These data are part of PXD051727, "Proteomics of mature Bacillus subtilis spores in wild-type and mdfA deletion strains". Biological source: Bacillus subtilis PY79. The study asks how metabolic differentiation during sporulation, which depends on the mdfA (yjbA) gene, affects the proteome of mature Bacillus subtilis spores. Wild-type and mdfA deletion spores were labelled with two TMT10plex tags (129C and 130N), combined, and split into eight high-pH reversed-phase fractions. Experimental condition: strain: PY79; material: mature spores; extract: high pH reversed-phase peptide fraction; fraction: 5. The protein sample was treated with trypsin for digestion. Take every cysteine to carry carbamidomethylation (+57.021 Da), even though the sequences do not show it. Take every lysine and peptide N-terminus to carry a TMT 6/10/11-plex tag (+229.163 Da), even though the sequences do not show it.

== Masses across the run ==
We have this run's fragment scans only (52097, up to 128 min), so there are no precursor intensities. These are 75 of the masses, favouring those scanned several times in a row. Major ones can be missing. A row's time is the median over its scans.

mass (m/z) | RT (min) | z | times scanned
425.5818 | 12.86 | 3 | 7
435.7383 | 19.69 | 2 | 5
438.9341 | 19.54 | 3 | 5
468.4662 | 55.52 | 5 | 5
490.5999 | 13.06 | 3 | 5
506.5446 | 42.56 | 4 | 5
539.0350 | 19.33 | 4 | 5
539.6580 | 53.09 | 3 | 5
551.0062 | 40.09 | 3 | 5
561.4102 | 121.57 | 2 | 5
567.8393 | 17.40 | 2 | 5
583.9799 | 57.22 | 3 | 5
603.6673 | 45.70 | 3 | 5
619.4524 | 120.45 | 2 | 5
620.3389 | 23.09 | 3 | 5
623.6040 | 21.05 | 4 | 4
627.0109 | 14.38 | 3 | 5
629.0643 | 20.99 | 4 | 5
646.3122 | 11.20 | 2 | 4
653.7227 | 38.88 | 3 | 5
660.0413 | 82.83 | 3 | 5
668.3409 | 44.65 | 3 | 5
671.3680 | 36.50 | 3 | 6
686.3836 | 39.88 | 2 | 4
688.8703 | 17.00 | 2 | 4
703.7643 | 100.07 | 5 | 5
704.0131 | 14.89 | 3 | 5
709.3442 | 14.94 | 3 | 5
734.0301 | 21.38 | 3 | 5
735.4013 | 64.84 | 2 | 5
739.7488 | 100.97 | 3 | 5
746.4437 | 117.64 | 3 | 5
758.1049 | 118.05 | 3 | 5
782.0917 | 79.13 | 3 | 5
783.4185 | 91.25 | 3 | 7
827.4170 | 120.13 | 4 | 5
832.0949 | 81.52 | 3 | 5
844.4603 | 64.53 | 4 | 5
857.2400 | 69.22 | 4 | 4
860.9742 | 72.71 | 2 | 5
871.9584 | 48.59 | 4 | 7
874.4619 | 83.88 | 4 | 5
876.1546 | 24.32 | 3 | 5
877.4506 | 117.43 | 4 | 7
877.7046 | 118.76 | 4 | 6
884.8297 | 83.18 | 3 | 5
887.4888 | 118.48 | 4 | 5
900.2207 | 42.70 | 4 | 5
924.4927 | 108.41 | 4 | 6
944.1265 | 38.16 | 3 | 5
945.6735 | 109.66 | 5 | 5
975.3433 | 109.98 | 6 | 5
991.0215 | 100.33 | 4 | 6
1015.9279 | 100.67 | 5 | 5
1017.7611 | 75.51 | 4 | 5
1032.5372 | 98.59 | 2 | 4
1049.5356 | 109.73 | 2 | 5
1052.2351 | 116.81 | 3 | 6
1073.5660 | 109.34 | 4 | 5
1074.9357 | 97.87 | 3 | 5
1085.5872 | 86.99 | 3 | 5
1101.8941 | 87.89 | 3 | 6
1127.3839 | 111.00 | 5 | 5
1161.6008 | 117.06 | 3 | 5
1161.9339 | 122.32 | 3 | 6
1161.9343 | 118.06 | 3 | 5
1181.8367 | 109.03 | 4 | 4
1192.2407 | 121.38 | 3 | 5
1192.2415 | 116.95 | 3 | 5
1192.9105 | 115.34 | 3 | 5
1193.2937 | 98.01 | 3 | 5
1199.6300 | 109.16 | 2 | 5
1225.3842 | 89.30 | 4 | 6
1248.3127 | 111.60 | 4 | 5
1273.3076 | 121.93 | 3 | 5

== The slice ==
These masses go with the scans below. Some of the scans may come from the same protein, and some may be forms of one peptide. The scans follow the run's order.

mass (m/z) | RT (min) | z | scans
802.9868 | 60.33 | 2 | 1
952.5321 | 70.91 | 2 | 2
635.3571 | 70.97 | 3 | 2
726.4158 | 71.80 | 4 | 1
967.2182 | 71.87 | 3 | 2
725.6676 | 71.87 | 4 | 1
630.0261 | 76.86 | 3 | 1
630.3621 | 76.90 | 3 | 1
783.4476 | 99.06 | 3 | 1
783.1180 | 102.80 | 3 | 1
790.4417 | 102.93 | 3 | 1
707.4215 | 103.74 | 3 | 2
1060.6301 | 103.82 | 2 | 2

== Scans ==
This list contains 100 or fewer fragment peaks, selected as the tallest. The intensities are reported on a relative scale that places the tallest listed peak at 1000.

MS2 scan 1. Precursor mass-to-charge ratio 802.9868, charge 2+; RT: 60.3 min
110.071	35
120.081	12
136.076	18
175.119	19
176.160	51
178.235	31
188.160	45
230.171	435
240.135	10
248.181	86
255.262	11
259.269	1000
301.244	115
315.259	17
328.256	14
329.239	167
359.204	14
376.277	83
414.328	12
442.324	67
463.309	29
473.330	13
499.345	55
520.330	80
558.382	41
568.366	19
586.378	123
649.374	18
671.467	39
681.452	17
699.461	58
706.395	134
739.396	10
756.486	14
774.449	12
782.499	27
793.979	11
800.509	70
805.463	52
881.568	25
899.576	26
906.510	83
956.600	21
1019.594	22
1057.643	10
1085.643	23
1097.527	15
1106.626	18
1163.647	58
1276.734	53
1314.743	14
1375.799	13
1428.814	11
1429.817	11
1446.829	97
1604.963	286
Top hit: VLGSITVGEGSK
Confidence in the match: 99%
Assignments: 230.171 -> whole tag, 301.244 -> a1, 329.239 -> b1, 376.277 -> y1, 414.328 -> a2, 442.324 -> b2, 463.309 -> y2, 499.345 -> b3, 520.330 -> y3, 558.382 -> a4, 568.366 -> b4-H2O, 586.378 -> b4, 649.374 -> y4, 671.467 -> a5, 681.452 -> b5-H2O, 699.461 -> b5, 706.395 -> y5, 782.499 -> b6-H2O, 793.979 -> precursor-H2O++, 800.509 -> b6, 805.463 -> y6, 881.568 -> b7-H2O, 899.576 -> b7, 906.510 -> y7, 956.600 -> b8, 1019.594 -> y8, 1057.643 -> a9, 1085.643 -> b9, 1106.626 -> y9, 1163.647 -> y10, 1276.734 -> y11, 1604.963 -> precursor

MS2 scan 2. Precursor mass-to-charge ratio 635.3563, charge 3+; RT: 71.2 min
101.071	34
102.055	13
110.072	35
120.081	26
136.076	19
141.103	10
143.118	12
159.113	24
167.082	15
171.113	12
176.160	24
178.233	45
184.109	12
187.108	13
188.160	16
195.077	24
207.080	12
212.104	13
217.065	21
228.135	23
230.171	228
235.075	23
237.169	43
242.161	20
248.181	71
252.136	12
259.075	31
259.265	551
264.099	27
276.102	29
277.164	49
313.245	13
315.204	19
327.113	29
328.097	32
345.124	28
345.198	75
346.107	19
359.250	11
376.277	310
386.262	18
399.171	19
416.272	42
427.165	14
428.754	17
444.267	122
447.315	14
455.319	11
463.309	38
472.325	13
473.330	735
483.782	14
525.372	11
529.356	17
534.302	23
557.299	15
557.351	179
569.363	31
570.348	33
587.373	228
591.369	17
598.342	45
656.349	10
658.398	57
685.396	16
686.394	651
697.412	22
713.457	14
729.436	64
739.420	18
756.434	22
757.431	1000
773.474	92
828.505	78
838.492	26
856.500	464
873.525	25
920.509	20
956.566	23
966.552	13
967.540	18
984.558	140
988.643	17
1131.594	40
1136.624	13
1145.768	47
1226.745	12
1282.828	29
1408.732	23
Top hit: DVLEAVQM(+15.99)SVNPK
Confidence in the match: 99%
Assignments: 101.071 -> imm Q, 102.055 -> imm E, 143.118 -> internal-AV-CO, 159.113 -> internal-SV-CO, 171.113 -> internal-AV, 184.109 -> internal-NP-CO, 187.108 -> internal-SV, 207.080 -> internal-M(+15.99)S-CO, 212.104 -> internal-NP, 217.065 -> internal-M(+15.99)S-H2O, 228.135 -> internal-VQ, 230.171 -> whole tag, 235.075 -> internal-M(+15.99)S, 237.169 -> y2++, 276.102 -> internal-QM(+15.99), 345.198 -> b1, 359.250 -> y1-NH3, 376.277 -> y1, 416.272 -> a2, 444.267 -> b2, 455.319 -> y2-H2O, 473.330 -> y2, 529.356 -> a3, 557.351 -> b3, 569.363 -> y3-H2O, 570.348 -> y3-NH3, 587.373 -> y3, 658.398 -> a4, 686.394 -> b4, 729.436 -> a5, 739.420 -> b5-H2O, 757.431 -> b5, 773.474 -> y5, 828.505 -> a6, 838.492 -> b6-H2O, 856.500 -> b6, 920.509 -> y6, 956.566 -> a7, 966.552 -> b7-H2O, 967.540 -> b7-NH3, 984.558 -> b7, 1131.594 -> b8

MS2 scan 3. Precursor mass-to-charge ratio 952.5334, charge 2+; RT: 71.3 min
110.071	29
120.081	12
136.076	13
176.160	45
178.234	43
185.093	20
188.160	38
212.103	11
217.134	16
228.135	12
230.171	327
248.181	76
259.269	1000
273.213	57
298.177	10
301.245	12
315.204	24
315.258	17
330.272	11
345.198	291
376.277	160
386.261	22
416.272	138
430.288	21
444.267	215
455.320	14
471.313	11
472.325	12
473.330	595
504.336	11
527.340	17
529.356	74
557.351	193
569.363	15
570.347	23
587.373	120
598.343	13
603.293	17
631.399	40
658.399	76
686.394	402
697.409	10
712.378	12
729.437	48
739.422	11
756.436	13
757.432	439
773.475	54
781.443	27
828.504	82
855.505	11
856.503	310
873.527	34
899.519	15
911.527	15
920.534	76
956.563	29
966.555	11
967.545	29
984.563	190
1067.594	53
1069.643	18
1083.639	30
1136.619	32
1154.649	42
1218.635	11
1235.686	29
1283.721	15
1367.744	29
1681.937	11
The same neutral mass as scan 2, in a different charge state and at about the same time. Shared peaks include scan 2's b4, b5, b6, b7, y1, y2, y3 and y5.
Top hit: DVLEAVQM(+15.99)SVNPK
Confidence in the match: 99%
Assignments: 212.103 -> internal-NP, 228.135 -> internal-VQ, 230.171 -> whole tag, 345.198 -> b1, 376.277 -> y1, 416.272 -> a2, 444.267 -> b2, 455.320 -> y2-H2O, 473.330 -> y2, 529.356 -> a3, 557.351 -> b3, 569.363 -> y3-H2O, 570.347 -> y3-NH3, 587.373 -> y3, 658.399 -> a4, 686.394 -> b4, 729.437 -> a5, 739.422 -> b5-H2O, 757.432 -> b5, 773.475 -> y5, 828.504 -> a6, 856.503 -> b6, 920.534 -> precursor-CH4SO++, 956.563 -> a7, 966.555 -> b7-H2O, 984.563 -> b7, 1067.594 -> b8-CH4SO, 1083.639 -> y8-CH4SO, 1218.635 -> b9, 1283.721 -> y10-CH4SO, 1367.744 -> b11-CH4SO

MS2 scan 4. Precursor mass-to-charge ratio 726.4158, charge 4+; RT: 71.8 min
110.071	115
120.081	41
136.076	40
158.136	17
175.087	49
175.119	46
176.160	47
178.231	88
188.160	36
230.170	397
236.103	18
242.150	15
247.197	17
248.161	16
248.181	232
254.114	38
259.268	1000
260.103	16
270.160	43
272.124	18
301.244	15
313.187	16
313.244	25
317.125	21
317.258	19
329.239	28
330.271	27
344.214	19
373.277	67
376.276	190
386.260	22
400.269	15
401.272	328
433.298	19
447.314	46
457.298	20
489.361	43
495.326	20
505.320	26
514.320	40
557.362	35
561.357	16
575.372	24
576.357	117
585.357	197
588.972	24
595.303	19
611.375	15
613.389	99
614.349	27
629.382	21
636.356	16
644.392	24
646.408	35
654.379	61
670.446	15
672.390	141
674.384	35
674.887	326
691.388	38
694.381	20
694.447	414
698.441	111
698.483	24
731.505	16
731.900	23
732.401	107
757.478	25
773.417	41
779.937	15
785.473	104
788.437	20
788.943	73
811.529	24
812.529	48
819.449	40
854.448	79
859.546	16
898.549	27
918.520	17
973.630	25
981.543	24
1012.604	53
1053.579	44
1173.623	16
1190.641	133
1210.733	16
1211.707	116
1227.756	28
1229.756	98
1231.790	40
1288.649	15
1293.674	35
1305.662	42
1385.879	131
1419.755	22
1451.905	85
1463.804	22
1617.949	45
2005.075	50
Top hit: NIGAILQTDQAEADKN(+0.98)IAQAK with an M+2 precursor
Confidence in the match: 70%
Other contenders: NIGAILQTDQ(+0.98)AEADKNIAQAK with an M+2 precursor, 10%; NIGAILQTDQAEADKNIAQAK with an M+3 precursor, 5%
The extra dalton could be deamidation or an isotope peak.
Assignments (top candidate): 230.170 -> whole tag, 344.214 -> b1, 376.276 -> y1, 447.314 -> y2, 457.298 -> b2, 514.320 -> b3, 557.362 -> y3-H2O, 575.372 -> y3, 585.357 -> b4, 629.382 -> y4-NH3, 646.408 -> y4, 670.446 -> a5, 698.441 -> b5, 811.529 -> b6, 812.529 -> b6 isotope, 1231.790 -> y7

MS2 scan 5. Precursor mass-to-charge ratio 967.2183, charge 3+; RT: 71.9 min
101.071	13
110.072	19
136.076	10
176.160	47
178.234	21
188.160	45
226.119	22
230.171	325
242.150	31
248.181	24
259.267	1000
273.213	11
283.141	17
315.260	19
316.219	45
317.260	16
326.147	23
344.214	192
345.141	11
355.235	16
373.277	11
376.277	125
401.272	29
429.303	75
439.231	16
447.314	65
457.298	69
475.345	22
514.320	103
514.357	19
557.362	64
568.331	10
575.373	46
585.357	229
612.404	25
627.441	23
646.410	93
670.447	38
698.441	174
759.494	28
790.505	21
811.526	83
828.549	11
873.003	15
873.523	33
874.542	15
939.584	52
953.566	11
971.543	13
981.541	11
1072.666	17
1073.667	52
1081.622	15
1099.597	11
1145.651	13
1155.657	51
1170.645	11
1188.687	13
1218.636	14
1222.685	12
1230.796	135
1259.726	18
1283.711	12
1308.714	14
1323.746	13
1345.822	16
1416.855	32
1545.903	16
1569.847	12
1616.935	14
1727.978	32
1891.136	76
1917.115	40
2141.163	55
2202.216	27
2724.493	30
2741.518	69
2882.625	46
Top hit: NIGAILQTDQAEADKNIAQAK
Confidence in the match: 99%
Assignments: 101.071 -> imm Q, 230.171 -> whole tag, 242.150 -> internal-LQ, 316.219 -> a1, 344.214 -> b1, 345.141 -> internal-QTD, 355.235 -> internal-ILQ, 376.277 -> y1, 429.303 -> a2, 447.314 -> y2, 457.298 -> b2, 514.320 -> b3, 557.362 -> y3-H2O, 568.331 -> b4-NH3, 575.373 -> y3, 585.357 -> b4, 646.410 -> y4, 670.447 -> a5, 698.441 -> b5, 759.494 -> y5, 811.526 -> b6, 873.003 -> y12++, 939.584 -> b7, 1155.657 -> b9, 1230.796 -> y7, 1283.711 -> b10, 1345.822 -> y8, 1416.855 -> y9, 1545.903 -> y10, 1616.935 -> y11, 1727.978 -> y12-NH3, 2141.163 -> b16, 2202.216 -> y16

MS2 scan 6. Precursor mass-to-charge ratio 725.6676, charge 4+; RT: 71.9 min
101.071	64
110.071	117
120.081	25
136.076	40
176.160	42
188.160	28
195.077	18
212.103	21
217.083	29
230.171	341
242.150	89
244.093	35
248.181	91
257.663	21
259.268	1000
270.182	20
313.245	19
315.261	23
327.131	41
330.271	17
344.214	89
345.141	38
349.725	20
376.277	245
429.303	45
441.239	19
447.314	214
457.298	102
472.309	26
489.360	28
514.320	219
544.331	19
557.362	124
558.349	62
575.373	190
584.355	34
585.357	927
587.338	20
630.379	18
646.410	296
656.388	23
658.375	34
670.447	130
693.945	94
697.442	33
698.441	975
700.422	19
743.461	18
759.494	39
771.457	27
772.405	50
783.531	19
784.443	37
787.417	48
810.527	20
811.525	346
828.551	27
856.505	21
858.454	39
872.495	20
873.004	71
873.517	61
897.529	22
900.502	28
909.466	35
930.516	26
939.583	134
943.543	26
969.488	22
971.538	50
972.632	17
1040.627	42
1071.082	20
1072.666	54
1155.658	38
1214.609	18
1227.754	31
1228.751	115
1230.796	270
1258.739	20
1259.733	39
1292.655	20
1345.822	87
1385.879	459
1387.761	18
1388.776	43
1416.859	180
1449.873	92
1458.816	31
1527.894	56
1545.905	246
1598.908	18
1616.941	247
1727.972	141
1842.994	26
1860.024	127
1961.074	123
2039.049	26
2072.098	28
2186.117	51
Same neutral mass as scan 5, at another charge and at about the same time. Shared peaks include scan 5's y4, y5, y7, y8, y9, y10, y11 and y12++.
Top hit: NIGAILQTDQAEADKNIAQAK
Confidence in the match: 99%
Assignments: 101.071 -> imm Q, 217.083 -> internal-TD, 230.171 -> whole tag, 242.150 -> internal-LQ, 244.093 -> internal-DQ, 327.131 -> internal-QTD-H2O, 344.214 -> b1, 345.141 -> internal-QTD, 376.277 -> y1, 429.303 -> a2, 447.314 -> y2, 457.298 -> b2, 472.309 -> internal-KN, 514.320 -> b3, 544.331 -> internal-ADK, 557.362 -> y3-H2O, 558.349 -> y3-NH3, 575.373 -> y3, 585.357 -> b4, 587.338 -> internal-DKN, 646.410 -> y4, 658.375 -> internal-ADKN, 670.447 -> a5, 698.441 -> b5, 700.422 -> y9-NH3++, 759.494 -> y5, 783.531 -> a6, 811.525 -> b6, 856.505 -> y6-NH3, 873.004 -> y12++, 930.516 -> y13++, 939.583 -> b7, 1040.627 -> b8, 1071.082 -> b16++, 1155.658 -> b9, 1230.796 -> y7, 1345.822 -> y8, 1416.859 -> y9, 1527.894 -> y10-H2O, 1545.905 -> y10, 1616.941 -> y11, 1727.972 -> y12-NH3, 1842.994 -> y13-NH3, 1860.024 -> y13, 1961.074 -> y14, 2072.098 -> y15-NH3

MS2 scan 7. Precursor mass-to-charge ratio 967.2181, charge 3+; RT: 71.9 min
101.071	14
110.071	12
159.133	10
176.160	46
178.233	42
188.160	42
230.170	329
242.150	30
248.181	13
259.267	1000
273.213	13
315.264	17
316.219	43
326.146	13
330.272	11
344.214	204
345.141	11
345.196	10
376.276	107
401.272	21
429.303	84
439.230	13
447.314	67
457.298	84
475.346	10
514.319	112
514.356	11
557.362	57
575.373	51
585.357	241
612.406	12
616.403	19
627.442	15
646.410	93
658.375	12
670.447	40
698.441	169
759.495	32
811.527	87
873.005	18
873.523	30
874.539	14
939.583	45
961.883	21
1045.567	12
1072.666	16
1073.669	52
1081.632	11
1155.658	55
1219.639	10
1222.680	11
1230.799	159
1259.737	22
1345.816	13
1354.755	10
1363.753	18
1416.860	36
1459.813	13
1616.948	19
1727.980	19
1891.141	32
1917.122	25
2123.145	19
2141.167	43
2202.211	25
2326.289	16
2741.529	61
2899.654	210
The same precursor as scan 5 and at about the same time. The peaks in common include scan 5's y4, y5, y7, y8, y9, y11, y12++ and y16.
Top hit: NIGAILQTDQAEADKNIAQAK
Confidence in the match: 99%
Assignments: 101.071 -> imm Q, 230.170 -> whole tag, 242.150 -> internal-LQ, 316.219 -> a1, 344.214 -> b1, 345.141 -> internal-QTD, 376.276 -> y1, 429.303 -> a2, 447.314 -> y2, 457.298 -> b2, 514.319 -> b3, 557.362 -> y3-H2O, 575.373 -> y3, 585.357 -> b4, 646.410 -> y4, 658.375 -> internal-ADKN, 670.447 -> a5, 698.441 -> b5, 759.495 -> y5, 811.527 -> b6, 873.005 -> y12++, 939.583 -> b7, 1155.658 -> b9, 1230.799 -> y7, 1345.816 -> y8, 1354.755 -> b11, 1416.860 -> y9, 1616.948 -> y11, 1727.980 -> y12-NH3, 2123.145 -> b16-H2O, 2141.167 -> b16, 2202.211 -> y16, 2899.654 -> precursor

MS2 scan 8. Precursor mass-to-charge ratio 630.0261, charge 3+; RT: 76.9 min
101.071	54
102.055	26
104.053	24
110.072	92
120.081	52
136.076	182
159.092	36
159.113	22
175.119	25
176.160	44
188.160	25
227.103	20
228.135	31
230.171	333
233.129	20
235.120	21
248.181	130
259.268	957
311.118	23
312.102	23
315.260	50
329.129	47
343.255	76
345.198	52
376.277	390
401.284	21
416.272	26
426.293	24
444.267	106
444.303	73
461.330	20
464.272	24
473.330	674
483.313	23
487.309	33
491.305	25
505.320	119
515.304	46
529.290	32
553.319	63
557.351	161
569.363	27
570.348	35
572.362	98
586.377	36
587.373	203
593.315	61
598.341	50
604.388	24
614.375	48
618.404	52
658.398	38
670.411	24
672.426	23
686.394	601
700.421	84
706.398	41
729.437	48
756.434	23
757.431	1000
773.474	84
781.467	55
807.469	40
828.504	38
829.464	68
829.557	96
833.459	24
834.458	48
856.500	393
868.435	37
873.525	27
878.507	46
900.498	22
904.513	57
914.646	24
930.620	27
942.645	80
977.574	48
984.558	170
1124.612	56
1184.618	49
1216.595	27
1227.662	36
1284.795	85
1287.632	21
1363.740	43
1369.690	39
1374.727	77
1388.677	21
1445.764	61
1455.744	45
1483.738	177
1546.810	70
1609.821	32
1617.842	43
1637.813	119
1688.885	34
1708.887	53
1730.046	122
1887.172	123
Relative to scan 2, the neutral mass is about 15.99 Da lighter. Recurring here: that scan's b4, b5, b6, b7, y1, y2, y3 and y5. Shifted by that mass: scan 2's y6 to 904.513.
Top hit: DVLEAVQMSVNPK
Confidence in the match: 99%
Assignments: 101.071 -> imm Q, 102.055 -> imm E, 104.053 -> imm M, 228.135 -> internal-VQ, 230.171 -> whole tag, 345.198 -> b1, 376.277 -> y1, 416.272 -> a2, 444.267 -> b2, 473.330 -> y2, 557.351 -> b3, 569.363 -> y3-H2O, 570.348 -> y3-NH3, 587.373 -> y3, 658.398 -> a4, 686.394 -> b4, 729.437 -> a5, 757.431 -> b5, 773.474 -> y5, 828.504 -> a6, 856.500 -> b6, 904.513 -> y6, 984.558 -> b7, 1184.618 -> b9-H2O

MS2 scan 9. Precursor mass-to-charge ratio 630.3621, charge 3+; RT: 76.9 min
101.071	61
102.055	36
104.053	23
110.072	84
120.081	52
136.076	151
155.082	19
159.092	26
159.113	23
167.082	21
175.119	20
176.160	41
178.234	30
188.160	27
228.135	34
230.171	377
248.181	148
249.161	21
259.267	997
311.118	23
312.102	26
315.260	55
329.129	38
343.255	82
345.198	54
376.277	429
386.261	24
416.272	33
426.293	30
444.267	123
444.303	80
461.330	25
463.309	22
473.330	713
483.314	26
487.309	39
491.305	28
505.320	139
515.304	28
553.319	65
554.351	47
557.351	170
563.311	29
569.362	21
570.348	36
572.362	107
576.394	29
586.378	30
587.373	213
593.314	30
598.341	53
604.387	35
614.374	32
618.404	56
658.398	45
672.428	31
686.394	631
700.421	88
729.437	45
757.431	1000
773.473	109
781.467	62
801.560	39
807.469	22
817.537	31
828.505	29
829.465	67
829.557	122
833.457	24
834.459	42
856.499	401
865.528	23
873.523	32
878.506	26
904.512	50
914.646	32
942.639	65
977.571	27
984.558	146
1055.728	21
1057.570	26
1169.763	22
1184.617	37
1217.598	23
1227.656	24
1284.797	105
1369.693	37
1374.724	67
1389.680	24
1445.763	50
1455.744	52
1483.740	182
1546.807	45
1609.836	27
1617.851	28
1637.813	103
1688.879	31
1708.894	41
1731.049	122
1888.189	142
Top hit: DVLEAVQMSVNPK with an M+1 precursor
Confidence in the match: 99%
Assignments: 101.071 -> imm Q, 102.055 -> imm E, 104.053 -> imm M, 228.135 -> internal-VQ, 230.171 -> whole tag, 345.198 -> b1, 376.277 -> y1, 416.272 -> a2, 444.267 -> b2, 473.330 -> y2, 557.351 -> b3, 569.362 -> y3-H2O, 570.348 -> y3-NH3, 587.373 -> y3, 658.398 -> a4, 686.394 -> b4, 729.437 -> a5, 757.431 -> b5, 773.473 -> y5, 828.505 -> a6, 856.499 -> b6, 904.512 -> y6, 984.558 -> b7, 1184.617 -> b9-H2O

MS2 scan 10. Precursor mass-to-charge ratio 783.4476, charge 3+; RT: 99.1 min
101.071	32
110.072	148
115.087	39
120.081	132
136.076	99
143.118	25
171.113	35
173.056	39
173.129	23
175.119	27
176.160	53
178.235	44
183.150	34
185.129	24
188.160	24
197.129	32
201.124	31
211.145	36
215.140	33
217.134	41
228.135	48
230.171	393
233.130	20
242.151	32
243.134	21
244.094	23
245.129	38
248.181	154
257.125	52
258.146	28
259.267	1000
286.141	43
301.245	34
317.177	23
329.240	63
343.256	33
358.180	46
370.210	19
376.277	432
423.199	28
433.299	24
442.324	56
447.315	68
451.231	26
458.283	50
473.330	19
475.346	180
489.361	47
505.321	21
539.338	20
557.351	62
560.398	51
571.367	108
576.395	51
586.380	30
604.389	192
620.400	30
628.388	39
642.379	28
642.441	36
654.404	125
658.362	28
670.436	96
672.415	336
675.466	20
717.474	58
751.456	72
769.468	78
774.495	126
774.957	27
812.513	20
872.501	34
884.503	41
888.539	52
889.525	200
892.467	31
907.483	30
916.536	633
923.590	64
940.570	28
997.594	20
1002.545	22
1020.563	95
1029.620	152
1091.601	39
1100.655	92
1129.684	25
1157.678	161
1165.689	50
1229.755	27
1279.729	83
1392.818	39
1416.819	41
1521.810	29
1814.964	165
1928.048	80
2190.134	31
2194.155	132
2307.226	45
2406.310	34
Top hit: VIETPFIAGVAMDGIEVK with an M+1 precursor
Confidence in the match: 99%
Assignments: 120.081 -> imm F, 143.118 -> internal-VA-CO, 171.113 -> internal-VA, 173.056 -> internal-DG, 185.129 -> internal-IA, 215.140 -> internal-IE-CO, 217.134 -> internal-PF-CO, 228.135 -> internal-AGV, 230.171 -> whole tag, 242.151 -> internal-IAG, 243.134 -> internal-IE, 245.129 -> internal-PF, 286.141 -> internal-DGI, 301.245 -> a1, 329.240 -> b1, 376.277 -> y1, 442.324 -> b2, 475.346 -> y2, 571.367 -> b3, 586.380 -> y3-H2O, 604.389 -> y3, 654.404 -> b4-H2O, 672.415 -> b4, 717.474 -> y4, 751.456 -> b5-H2O, 769.468 -> b5, 774.495 -> y5, 872.501 -> y6-NH3, 888.539 -> a6, 889.525 -> y6, 916.536 -> b6, 1002.545 -> y7-H2O, 1020.563 -> y7, 1029.620 -> b7, 1091.601 -> y8, 1100.655 -> b8, 1129.684 -> a9, 1157.678 -> b9

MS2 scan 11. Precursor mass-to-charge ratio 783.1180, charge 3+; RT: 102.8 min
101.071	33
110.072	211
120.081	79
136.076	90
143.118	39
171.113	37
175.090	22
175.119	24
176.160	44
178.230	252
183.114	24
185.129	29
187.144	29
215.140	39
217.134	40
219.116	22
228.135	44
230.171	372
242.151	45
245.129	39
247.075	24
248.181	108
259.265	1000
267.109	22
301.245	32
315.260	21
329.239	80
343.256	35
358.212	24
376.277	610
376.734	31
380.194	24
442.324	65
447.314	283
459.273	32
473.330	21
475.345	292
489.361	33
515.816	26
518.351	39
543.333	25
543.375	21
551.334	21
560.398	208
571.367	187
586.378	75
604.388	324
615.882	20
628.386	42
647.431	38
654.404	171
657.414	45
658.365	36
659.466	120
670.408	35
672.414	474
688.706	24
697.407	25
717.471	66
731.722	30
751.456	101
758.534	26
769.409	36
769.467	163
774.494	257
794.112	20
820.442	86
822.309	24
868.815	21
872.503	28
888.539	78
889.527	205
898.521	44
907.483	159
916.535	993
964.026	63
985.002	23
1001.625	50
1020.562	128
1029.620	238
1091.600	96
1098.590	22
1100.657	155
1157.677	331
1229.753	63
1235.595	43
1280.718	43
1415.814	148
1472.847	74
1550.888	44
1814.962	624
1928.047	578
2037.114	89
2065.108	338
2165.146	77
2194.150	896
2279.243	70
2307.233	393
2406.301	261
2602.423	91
Top hit: VIETPFIAGVAMDGIEVK
Confidence in the match: 99%
Assignments: 120.081 -> imm F, 228.135 -> internal-AGV, 230.171 -> whole tag, 242.151 -> internal-IAG, 301.245 -> a1, 329.239 -> b1, 358.212 -> internal-PFI, 376.277 -> y1, 442.324 -> b2, 475.345 -> y2, 543.375 -> a3, 571.367 -> b3, 586.378 -> y3-H2O, 604.388 -> y3, 654.404 -> b4-H2O, 672.414 -> b4, 717.471 -> y4, 751.456 -> b5-H2O, 769.467 -> b5, 774.494 -> y5, 888.539 -> a6, 889.527 -> y6, 898.521 -> b6-H2O, 916.535 -> b6, 1001.625 -> a7, 1020.562 -> y7, 1029.620 -> b7, 1091.600 -> y8, 1100.657 -> b8, 1157.677 -> b9
Likely interfering peptide: EAIDTLKGEGPEDLHELVLTLGSQM(+15.99)VVLAK, 5+, precursor 782.64. Ions: 447.314 -> y2, 543.333 -> b3, 560.398 -> y3, 658.365 -> b4, 659.466 -> y4, 758.534 -> y5, 1229.753 -> b7, 1415.814 -> b9, 1472.847 -> b10

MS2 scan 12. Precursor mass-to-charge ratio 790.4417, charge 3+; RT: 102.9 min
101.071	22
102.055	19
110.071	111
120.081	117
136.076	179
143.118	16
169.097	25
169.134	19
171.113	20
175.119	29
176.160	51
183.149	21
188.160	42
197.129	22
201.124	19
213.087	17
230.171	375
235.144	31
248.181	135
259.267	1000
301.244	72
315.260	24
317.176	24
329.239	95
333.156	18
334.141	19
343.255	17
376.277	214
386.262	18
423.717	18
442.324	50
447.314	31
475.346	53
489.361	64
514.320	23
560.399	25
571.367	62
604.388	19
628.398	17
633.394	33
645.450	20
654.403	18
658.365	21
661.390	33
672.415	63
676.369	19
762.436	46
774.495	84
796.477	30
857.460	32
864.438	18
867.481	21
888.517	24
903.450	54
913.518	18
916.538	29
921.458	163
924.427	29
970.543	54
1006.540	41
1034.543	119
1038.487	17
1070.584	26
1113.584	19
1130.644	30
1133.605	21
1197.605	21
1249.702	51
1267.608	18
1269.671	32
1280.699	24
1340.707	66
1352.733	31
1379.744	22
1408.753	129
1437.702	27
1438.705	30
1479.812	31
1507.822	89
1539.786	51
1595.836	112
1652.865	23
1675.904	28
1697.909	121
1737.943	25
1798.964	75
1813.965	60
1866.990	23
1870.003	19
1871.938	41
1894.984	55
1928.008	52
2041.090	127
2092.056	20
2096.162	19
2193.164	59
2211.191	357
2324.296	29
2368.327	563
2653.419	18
Compared with scan 11, this peptide measures about 21.97 Da heavier. The peaks in common include scan 11's b2, b3, b4, b6, y1, y2, y3 and y5. Moved by the same mass: that scan's y8 to 1113.584.
Top hit: VIETPFIAGVAMDGIEVK plus a sodium ion in place of a proton (+21.982 Da), site not determined
Confidence in the match: 90%
Assignments: 102.055 -> imm E, 120.081 -> imm F, 230.171 -> whole tag, 301.244 -> a1, 329.239 -> b1, 376.277 -> y1, 442.324 -> b2, 475.346 -> y2, 571.367 -> b3, 604.388 -> y3, 654.403 -> b4-H2O, 672.415 -> b4, 774.495 -> y5, 916.538 -> b6, 1113.584 -> y8, 1269.671 -> y10, 1340.707 -> y11, 1595.836 -> b13, 1652.865 -> b14, 1697.909 -> y14, 1798.964 -> y15, 1866.990 -> a16, 1894.984 -> b16, 1928.008 -> y16, 2041.090 -> y17

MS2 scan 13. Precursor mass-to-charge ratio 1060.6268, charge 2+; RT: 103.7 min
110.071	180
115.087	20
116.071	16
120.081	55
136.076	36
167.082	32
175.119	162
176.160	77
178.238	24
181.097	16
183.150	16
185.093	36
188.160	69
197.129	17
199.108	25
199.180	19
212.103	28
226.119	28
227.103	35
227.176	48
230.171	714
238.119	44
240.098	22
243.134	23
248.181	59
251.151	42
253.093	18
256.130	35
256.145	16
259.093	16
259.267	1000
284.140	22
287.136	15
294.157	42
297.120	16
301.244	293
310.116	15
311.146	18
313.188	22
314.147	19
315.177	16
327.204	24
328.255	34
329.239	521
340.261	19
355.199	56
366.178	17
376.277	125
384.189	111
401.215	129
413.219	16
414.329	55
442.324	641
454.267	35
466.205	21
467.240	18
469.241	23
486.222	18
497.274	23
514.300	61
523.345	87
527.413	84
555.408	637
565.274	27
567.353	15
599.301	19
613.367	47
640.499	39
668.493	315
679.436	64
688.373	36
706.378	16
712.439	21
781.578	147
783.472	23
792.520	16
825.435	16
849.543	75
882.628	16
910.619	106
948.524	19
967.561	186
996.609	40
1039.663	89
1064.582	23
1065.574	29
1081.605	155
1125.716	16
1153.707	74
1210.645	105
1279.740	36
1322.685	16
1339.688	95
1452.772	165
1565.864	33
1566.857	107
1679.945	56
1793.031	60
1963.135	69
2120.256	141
Top hit: VLLILEENPSAVVLPER
Confidence in the match: 99%
Assignments: 167.082 -> internal-PS-H2O, 175.119 -> y1, 185.093 -> internal-PS, 199.108 -> internal-PE-CO, 199.180 -> internal-LL-CO, 212.103 -> internal-NP, 227.103 -> internal-PE, 227.176 -> internal-LL, 230.171 -> whole tag, 238.119 -> internal-PSA-H2O, 243.134 -> internal-LE, 256.130 -> internal-PSA, 259.093 -> internal-EE, 287.136 -> y2-NH3, 301.244 -> a1, 329.239 -> b1, 340.261 -> internal-LLI, 355.199 -> internal-PSAV, 384.189 -> y3-NH3, 401.215 -> y3, 414.329 -> a2, 442.324 -> b2, 454.267 -> internal-PSAVV, 486.222 -> internal-LEEN, 497.274 -> y4-NH3, 514.300 -> y4, 527.413 -> a3, 555.408 -> b3, 567.353 -> internal-PSAVVL, 613.367 -> y5, 640.499 -> a4, 668.493 -> b4, 712.439 -> y6, 781.578 -> b5, 783.472 -> y7, 882.628 -> a6, 910.619 -> b6, 967.561 -> y9, 1039.663 -> b7, 1064.582 -> y10-NH3, 1081.605 -> y10, 1125.716 -> a8, 1153.707 -> b8, 1210.645 -> y11, 1339.688 -> y12, 1452.772 -> y13, 1565.864 -> y14, 2120.256 -> precursor

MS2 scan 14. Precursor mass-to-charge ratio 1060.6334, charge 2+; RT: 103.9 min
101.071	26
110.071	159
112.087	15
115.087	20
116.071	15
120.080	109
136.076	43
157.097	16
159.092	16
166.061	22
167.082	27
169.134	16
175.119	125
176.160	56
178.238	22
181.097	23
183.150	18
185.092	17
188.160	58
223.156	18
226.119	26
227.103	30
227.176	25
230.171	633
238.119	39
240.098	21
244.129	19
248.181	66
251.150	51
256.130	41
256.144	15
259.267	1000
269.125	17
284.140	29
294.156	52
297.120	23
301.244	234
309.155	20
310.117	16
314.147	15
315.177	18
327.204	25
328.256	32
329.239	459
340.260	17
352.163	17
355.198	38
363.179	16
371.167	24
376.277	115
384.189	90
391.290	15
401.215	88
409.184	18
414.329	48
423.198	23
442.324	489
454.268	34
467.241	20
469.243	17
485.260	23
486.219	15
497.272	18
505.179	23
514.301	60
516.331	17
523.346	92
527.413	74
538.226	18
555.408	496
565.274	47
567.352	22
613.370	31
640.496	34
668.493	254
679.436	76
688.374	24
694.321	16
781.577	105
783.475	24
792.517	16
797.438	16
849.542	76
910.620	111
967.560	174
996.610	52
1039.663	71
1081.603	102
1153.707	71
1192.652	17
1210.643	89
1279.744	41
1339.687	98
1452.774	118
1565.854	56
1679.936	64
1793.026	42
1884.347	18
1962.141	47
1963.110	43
Same precursor as scan 13 and at about the same time. Shared peaks include that scan's y5, y7, y9, y10, y11, y12, y13 and y14.
Top hit: VLLILEENPSAVVLPER
Confidence in the match: 99%
Assignments: 112.087 -> imm R-NH3, 157.097 -> internal-PS-CO, 167.082 -> internal-PS-H2O, 175.119 -> y1, 185.092 -> internal-PS, 227.103 -> internal-PE, 227.176 -> internal-LL, 230.171 -> whole tag, 238.119 -> internal-PSA-H2O, 256.130 -> internal-PSA, 301.244 -> a1, 329.239 -> b1, 340.260 -> internal-LLI, 355.198 -> internal-PSAV, 384.189 -> y3-NH3, 401.215 -> y3, 414.329 -> a2, 442.324 -> b2, 454.268 -> internal-PSAVV, 485.260 -> internal-ILEE, 486.219 -> internal-LEEN, 497.272 -> y4-NH3, 514.301 -> y4, 527.413 -> a3, 555.408 -> b3, 567.352 -> internal-PSAVVL, 613.370 -> y5, 640.496 -> a4, 668.493 -> b4, 781.577 -> b5, 783.475 -> y7, 910.620 -> b6, 967.560 -> y9, 1039.663 -> b7, 1081.603 -> y10, 1153.707 -> b8, 1210.643 -> y11, 1339.687 -> y12, 1452.774 -> y13, 1565.854 -> y14

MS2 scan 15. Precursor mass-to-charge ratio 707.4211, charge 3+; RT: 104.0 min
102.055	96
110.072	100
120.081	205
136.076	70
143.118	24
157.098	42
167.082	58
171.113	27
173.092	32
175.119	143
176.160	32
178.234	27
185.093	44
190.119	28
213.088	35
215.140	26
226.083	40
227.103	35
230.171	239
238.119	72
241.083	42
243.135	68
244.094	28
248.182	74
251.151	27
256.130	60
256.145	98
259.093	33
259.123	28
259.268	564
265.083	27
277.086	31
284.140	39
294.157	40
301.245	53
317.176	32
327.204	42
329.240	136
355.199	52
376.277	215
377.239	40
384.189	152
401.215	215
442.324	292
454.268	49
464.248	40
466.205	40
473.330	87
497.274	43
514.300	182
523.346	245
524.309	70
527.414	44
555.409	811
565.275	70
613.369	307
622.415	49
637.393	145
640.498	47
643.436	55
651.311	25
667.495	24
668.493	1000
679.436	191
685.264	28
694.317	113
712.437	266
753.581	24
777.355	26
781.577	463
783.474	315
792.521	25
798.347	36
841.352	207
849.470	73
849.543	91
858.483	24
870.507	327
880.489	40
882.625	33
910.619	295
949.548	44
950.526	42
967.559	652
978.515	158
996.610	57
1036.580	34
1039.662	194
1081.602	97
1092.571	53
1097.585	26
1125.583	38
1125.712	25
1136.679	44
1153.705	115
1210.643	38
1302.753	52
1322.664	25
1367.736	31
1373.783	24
Same neutral mass as scan 13, in a different charge state and at about the same time. Recurring here: scan 13's y3, y4, y5, y6, y7, y9, y10 and y11.
Top hit: VLLILEENPSAVVLPER
Confidence in the match: 99%
Assignments: 102.055 -> imm E, 143.118 -> internal-AV-CO, 157.098 -> internal-PS-CO, 167.082 -> internal-PS-H2O, 171.113 -> internal-AV, 175.119 -> y1, 185.093 -> internal-PS, 215.140 -> internal-LE-CO, 226.083 -> internal-EN-H2O, 227.103 -> internal-PE, 230.171 -> whole tag, 238.119 -> internal-PSA-H2O, 241.083 -> internal-EE-H2O, 243.135 -> internal-LE, 244.094 -> internal-EN, 256.130 -> internal-PSA, 259.093 -> internal-EE, 301.245 -> a1, 329.240 -> b1, 355.199 -> internal-PSAV, 384.189 -> y3-NH3, 401.215 -> y3, 442.324 -> b2, 454.268 -> internal-PSAVV, 497.274 -> y4-NH3, 514.300 -> y4, 527.414 -> a3, 555.409 -> b3, 613.369 -> y5, 640.498 -> a4, 668.493 -> b4, 712.437 -> y6, 753.581 -> a5, 781.577 -> b5, 783.474 -> y7, 870.507 -> y8, 882.625 -> a6, 910.619 -> b6, 949.548 -> y9-H2O, 950.526 -> y9-NH3, 967.559 -> y9, 1039.662 -> b7, 1081.602 -> y10, 1125.712 -> a8, 1136.679 -> b8-NH3, 1153.705 -> b8, 1210.643 -> y11, 1322.664 -> y12-NH3

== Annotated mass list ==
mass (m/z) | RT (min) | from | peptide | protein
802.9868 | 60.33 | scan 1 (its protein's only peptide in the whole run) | VLGSITVGEGSK | cysE (rests on one peptide)
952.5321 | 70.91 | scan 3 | DVLEAVQM(+15.99)SVNPK | floA
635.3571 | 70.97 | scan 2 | DVLEAVQM(+15.99)SVNPK | floA
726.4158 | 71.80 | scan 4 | NIGAILQTDQAEADKN(+0.98)IAQAK with an M+2 precursor (uncertain) | floA
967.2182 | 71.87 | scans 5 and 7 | NIGAILQTDQAEADKNIAQAK | floA
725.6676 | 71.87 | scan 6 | NIGAILQTDQAEADKNIAQAK | floA
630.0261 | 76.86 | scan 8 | DVLEAVQMSVNPK | floA
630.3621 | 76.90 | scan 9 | DVLEAVQMSVNPK with an M+1 precursor | floA
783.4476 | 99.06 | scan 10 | VIETPFIAGVAMDGIEVK with an M+1 precursor | floA
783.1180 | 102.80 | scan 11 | VIETPFIAGVAMDGIEVK | floA
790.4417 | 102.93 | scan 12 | VIETPFIAGVAMDGIEVK and a sodium ion in place of a proton (+21.982 Da), position not fixed by the fragments | floA
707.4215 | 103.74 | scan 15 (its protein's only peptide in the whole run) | VLLILEENPSAVVLPER | catE (rests on one peptide)
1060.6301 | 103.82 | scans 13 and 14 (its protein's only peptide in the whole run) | VLLILEENPSAVVLPER | catE (rests on one peptide)

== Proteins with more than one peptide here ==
- Scans 2, 3, 4, 5, 6, 7, 8, 9, 10, 11 and 12: 3 peptides of Flotillin-like protein FloA (floA, P54466). These scans cover residues 119-149 and 230-250 of its 331 residues.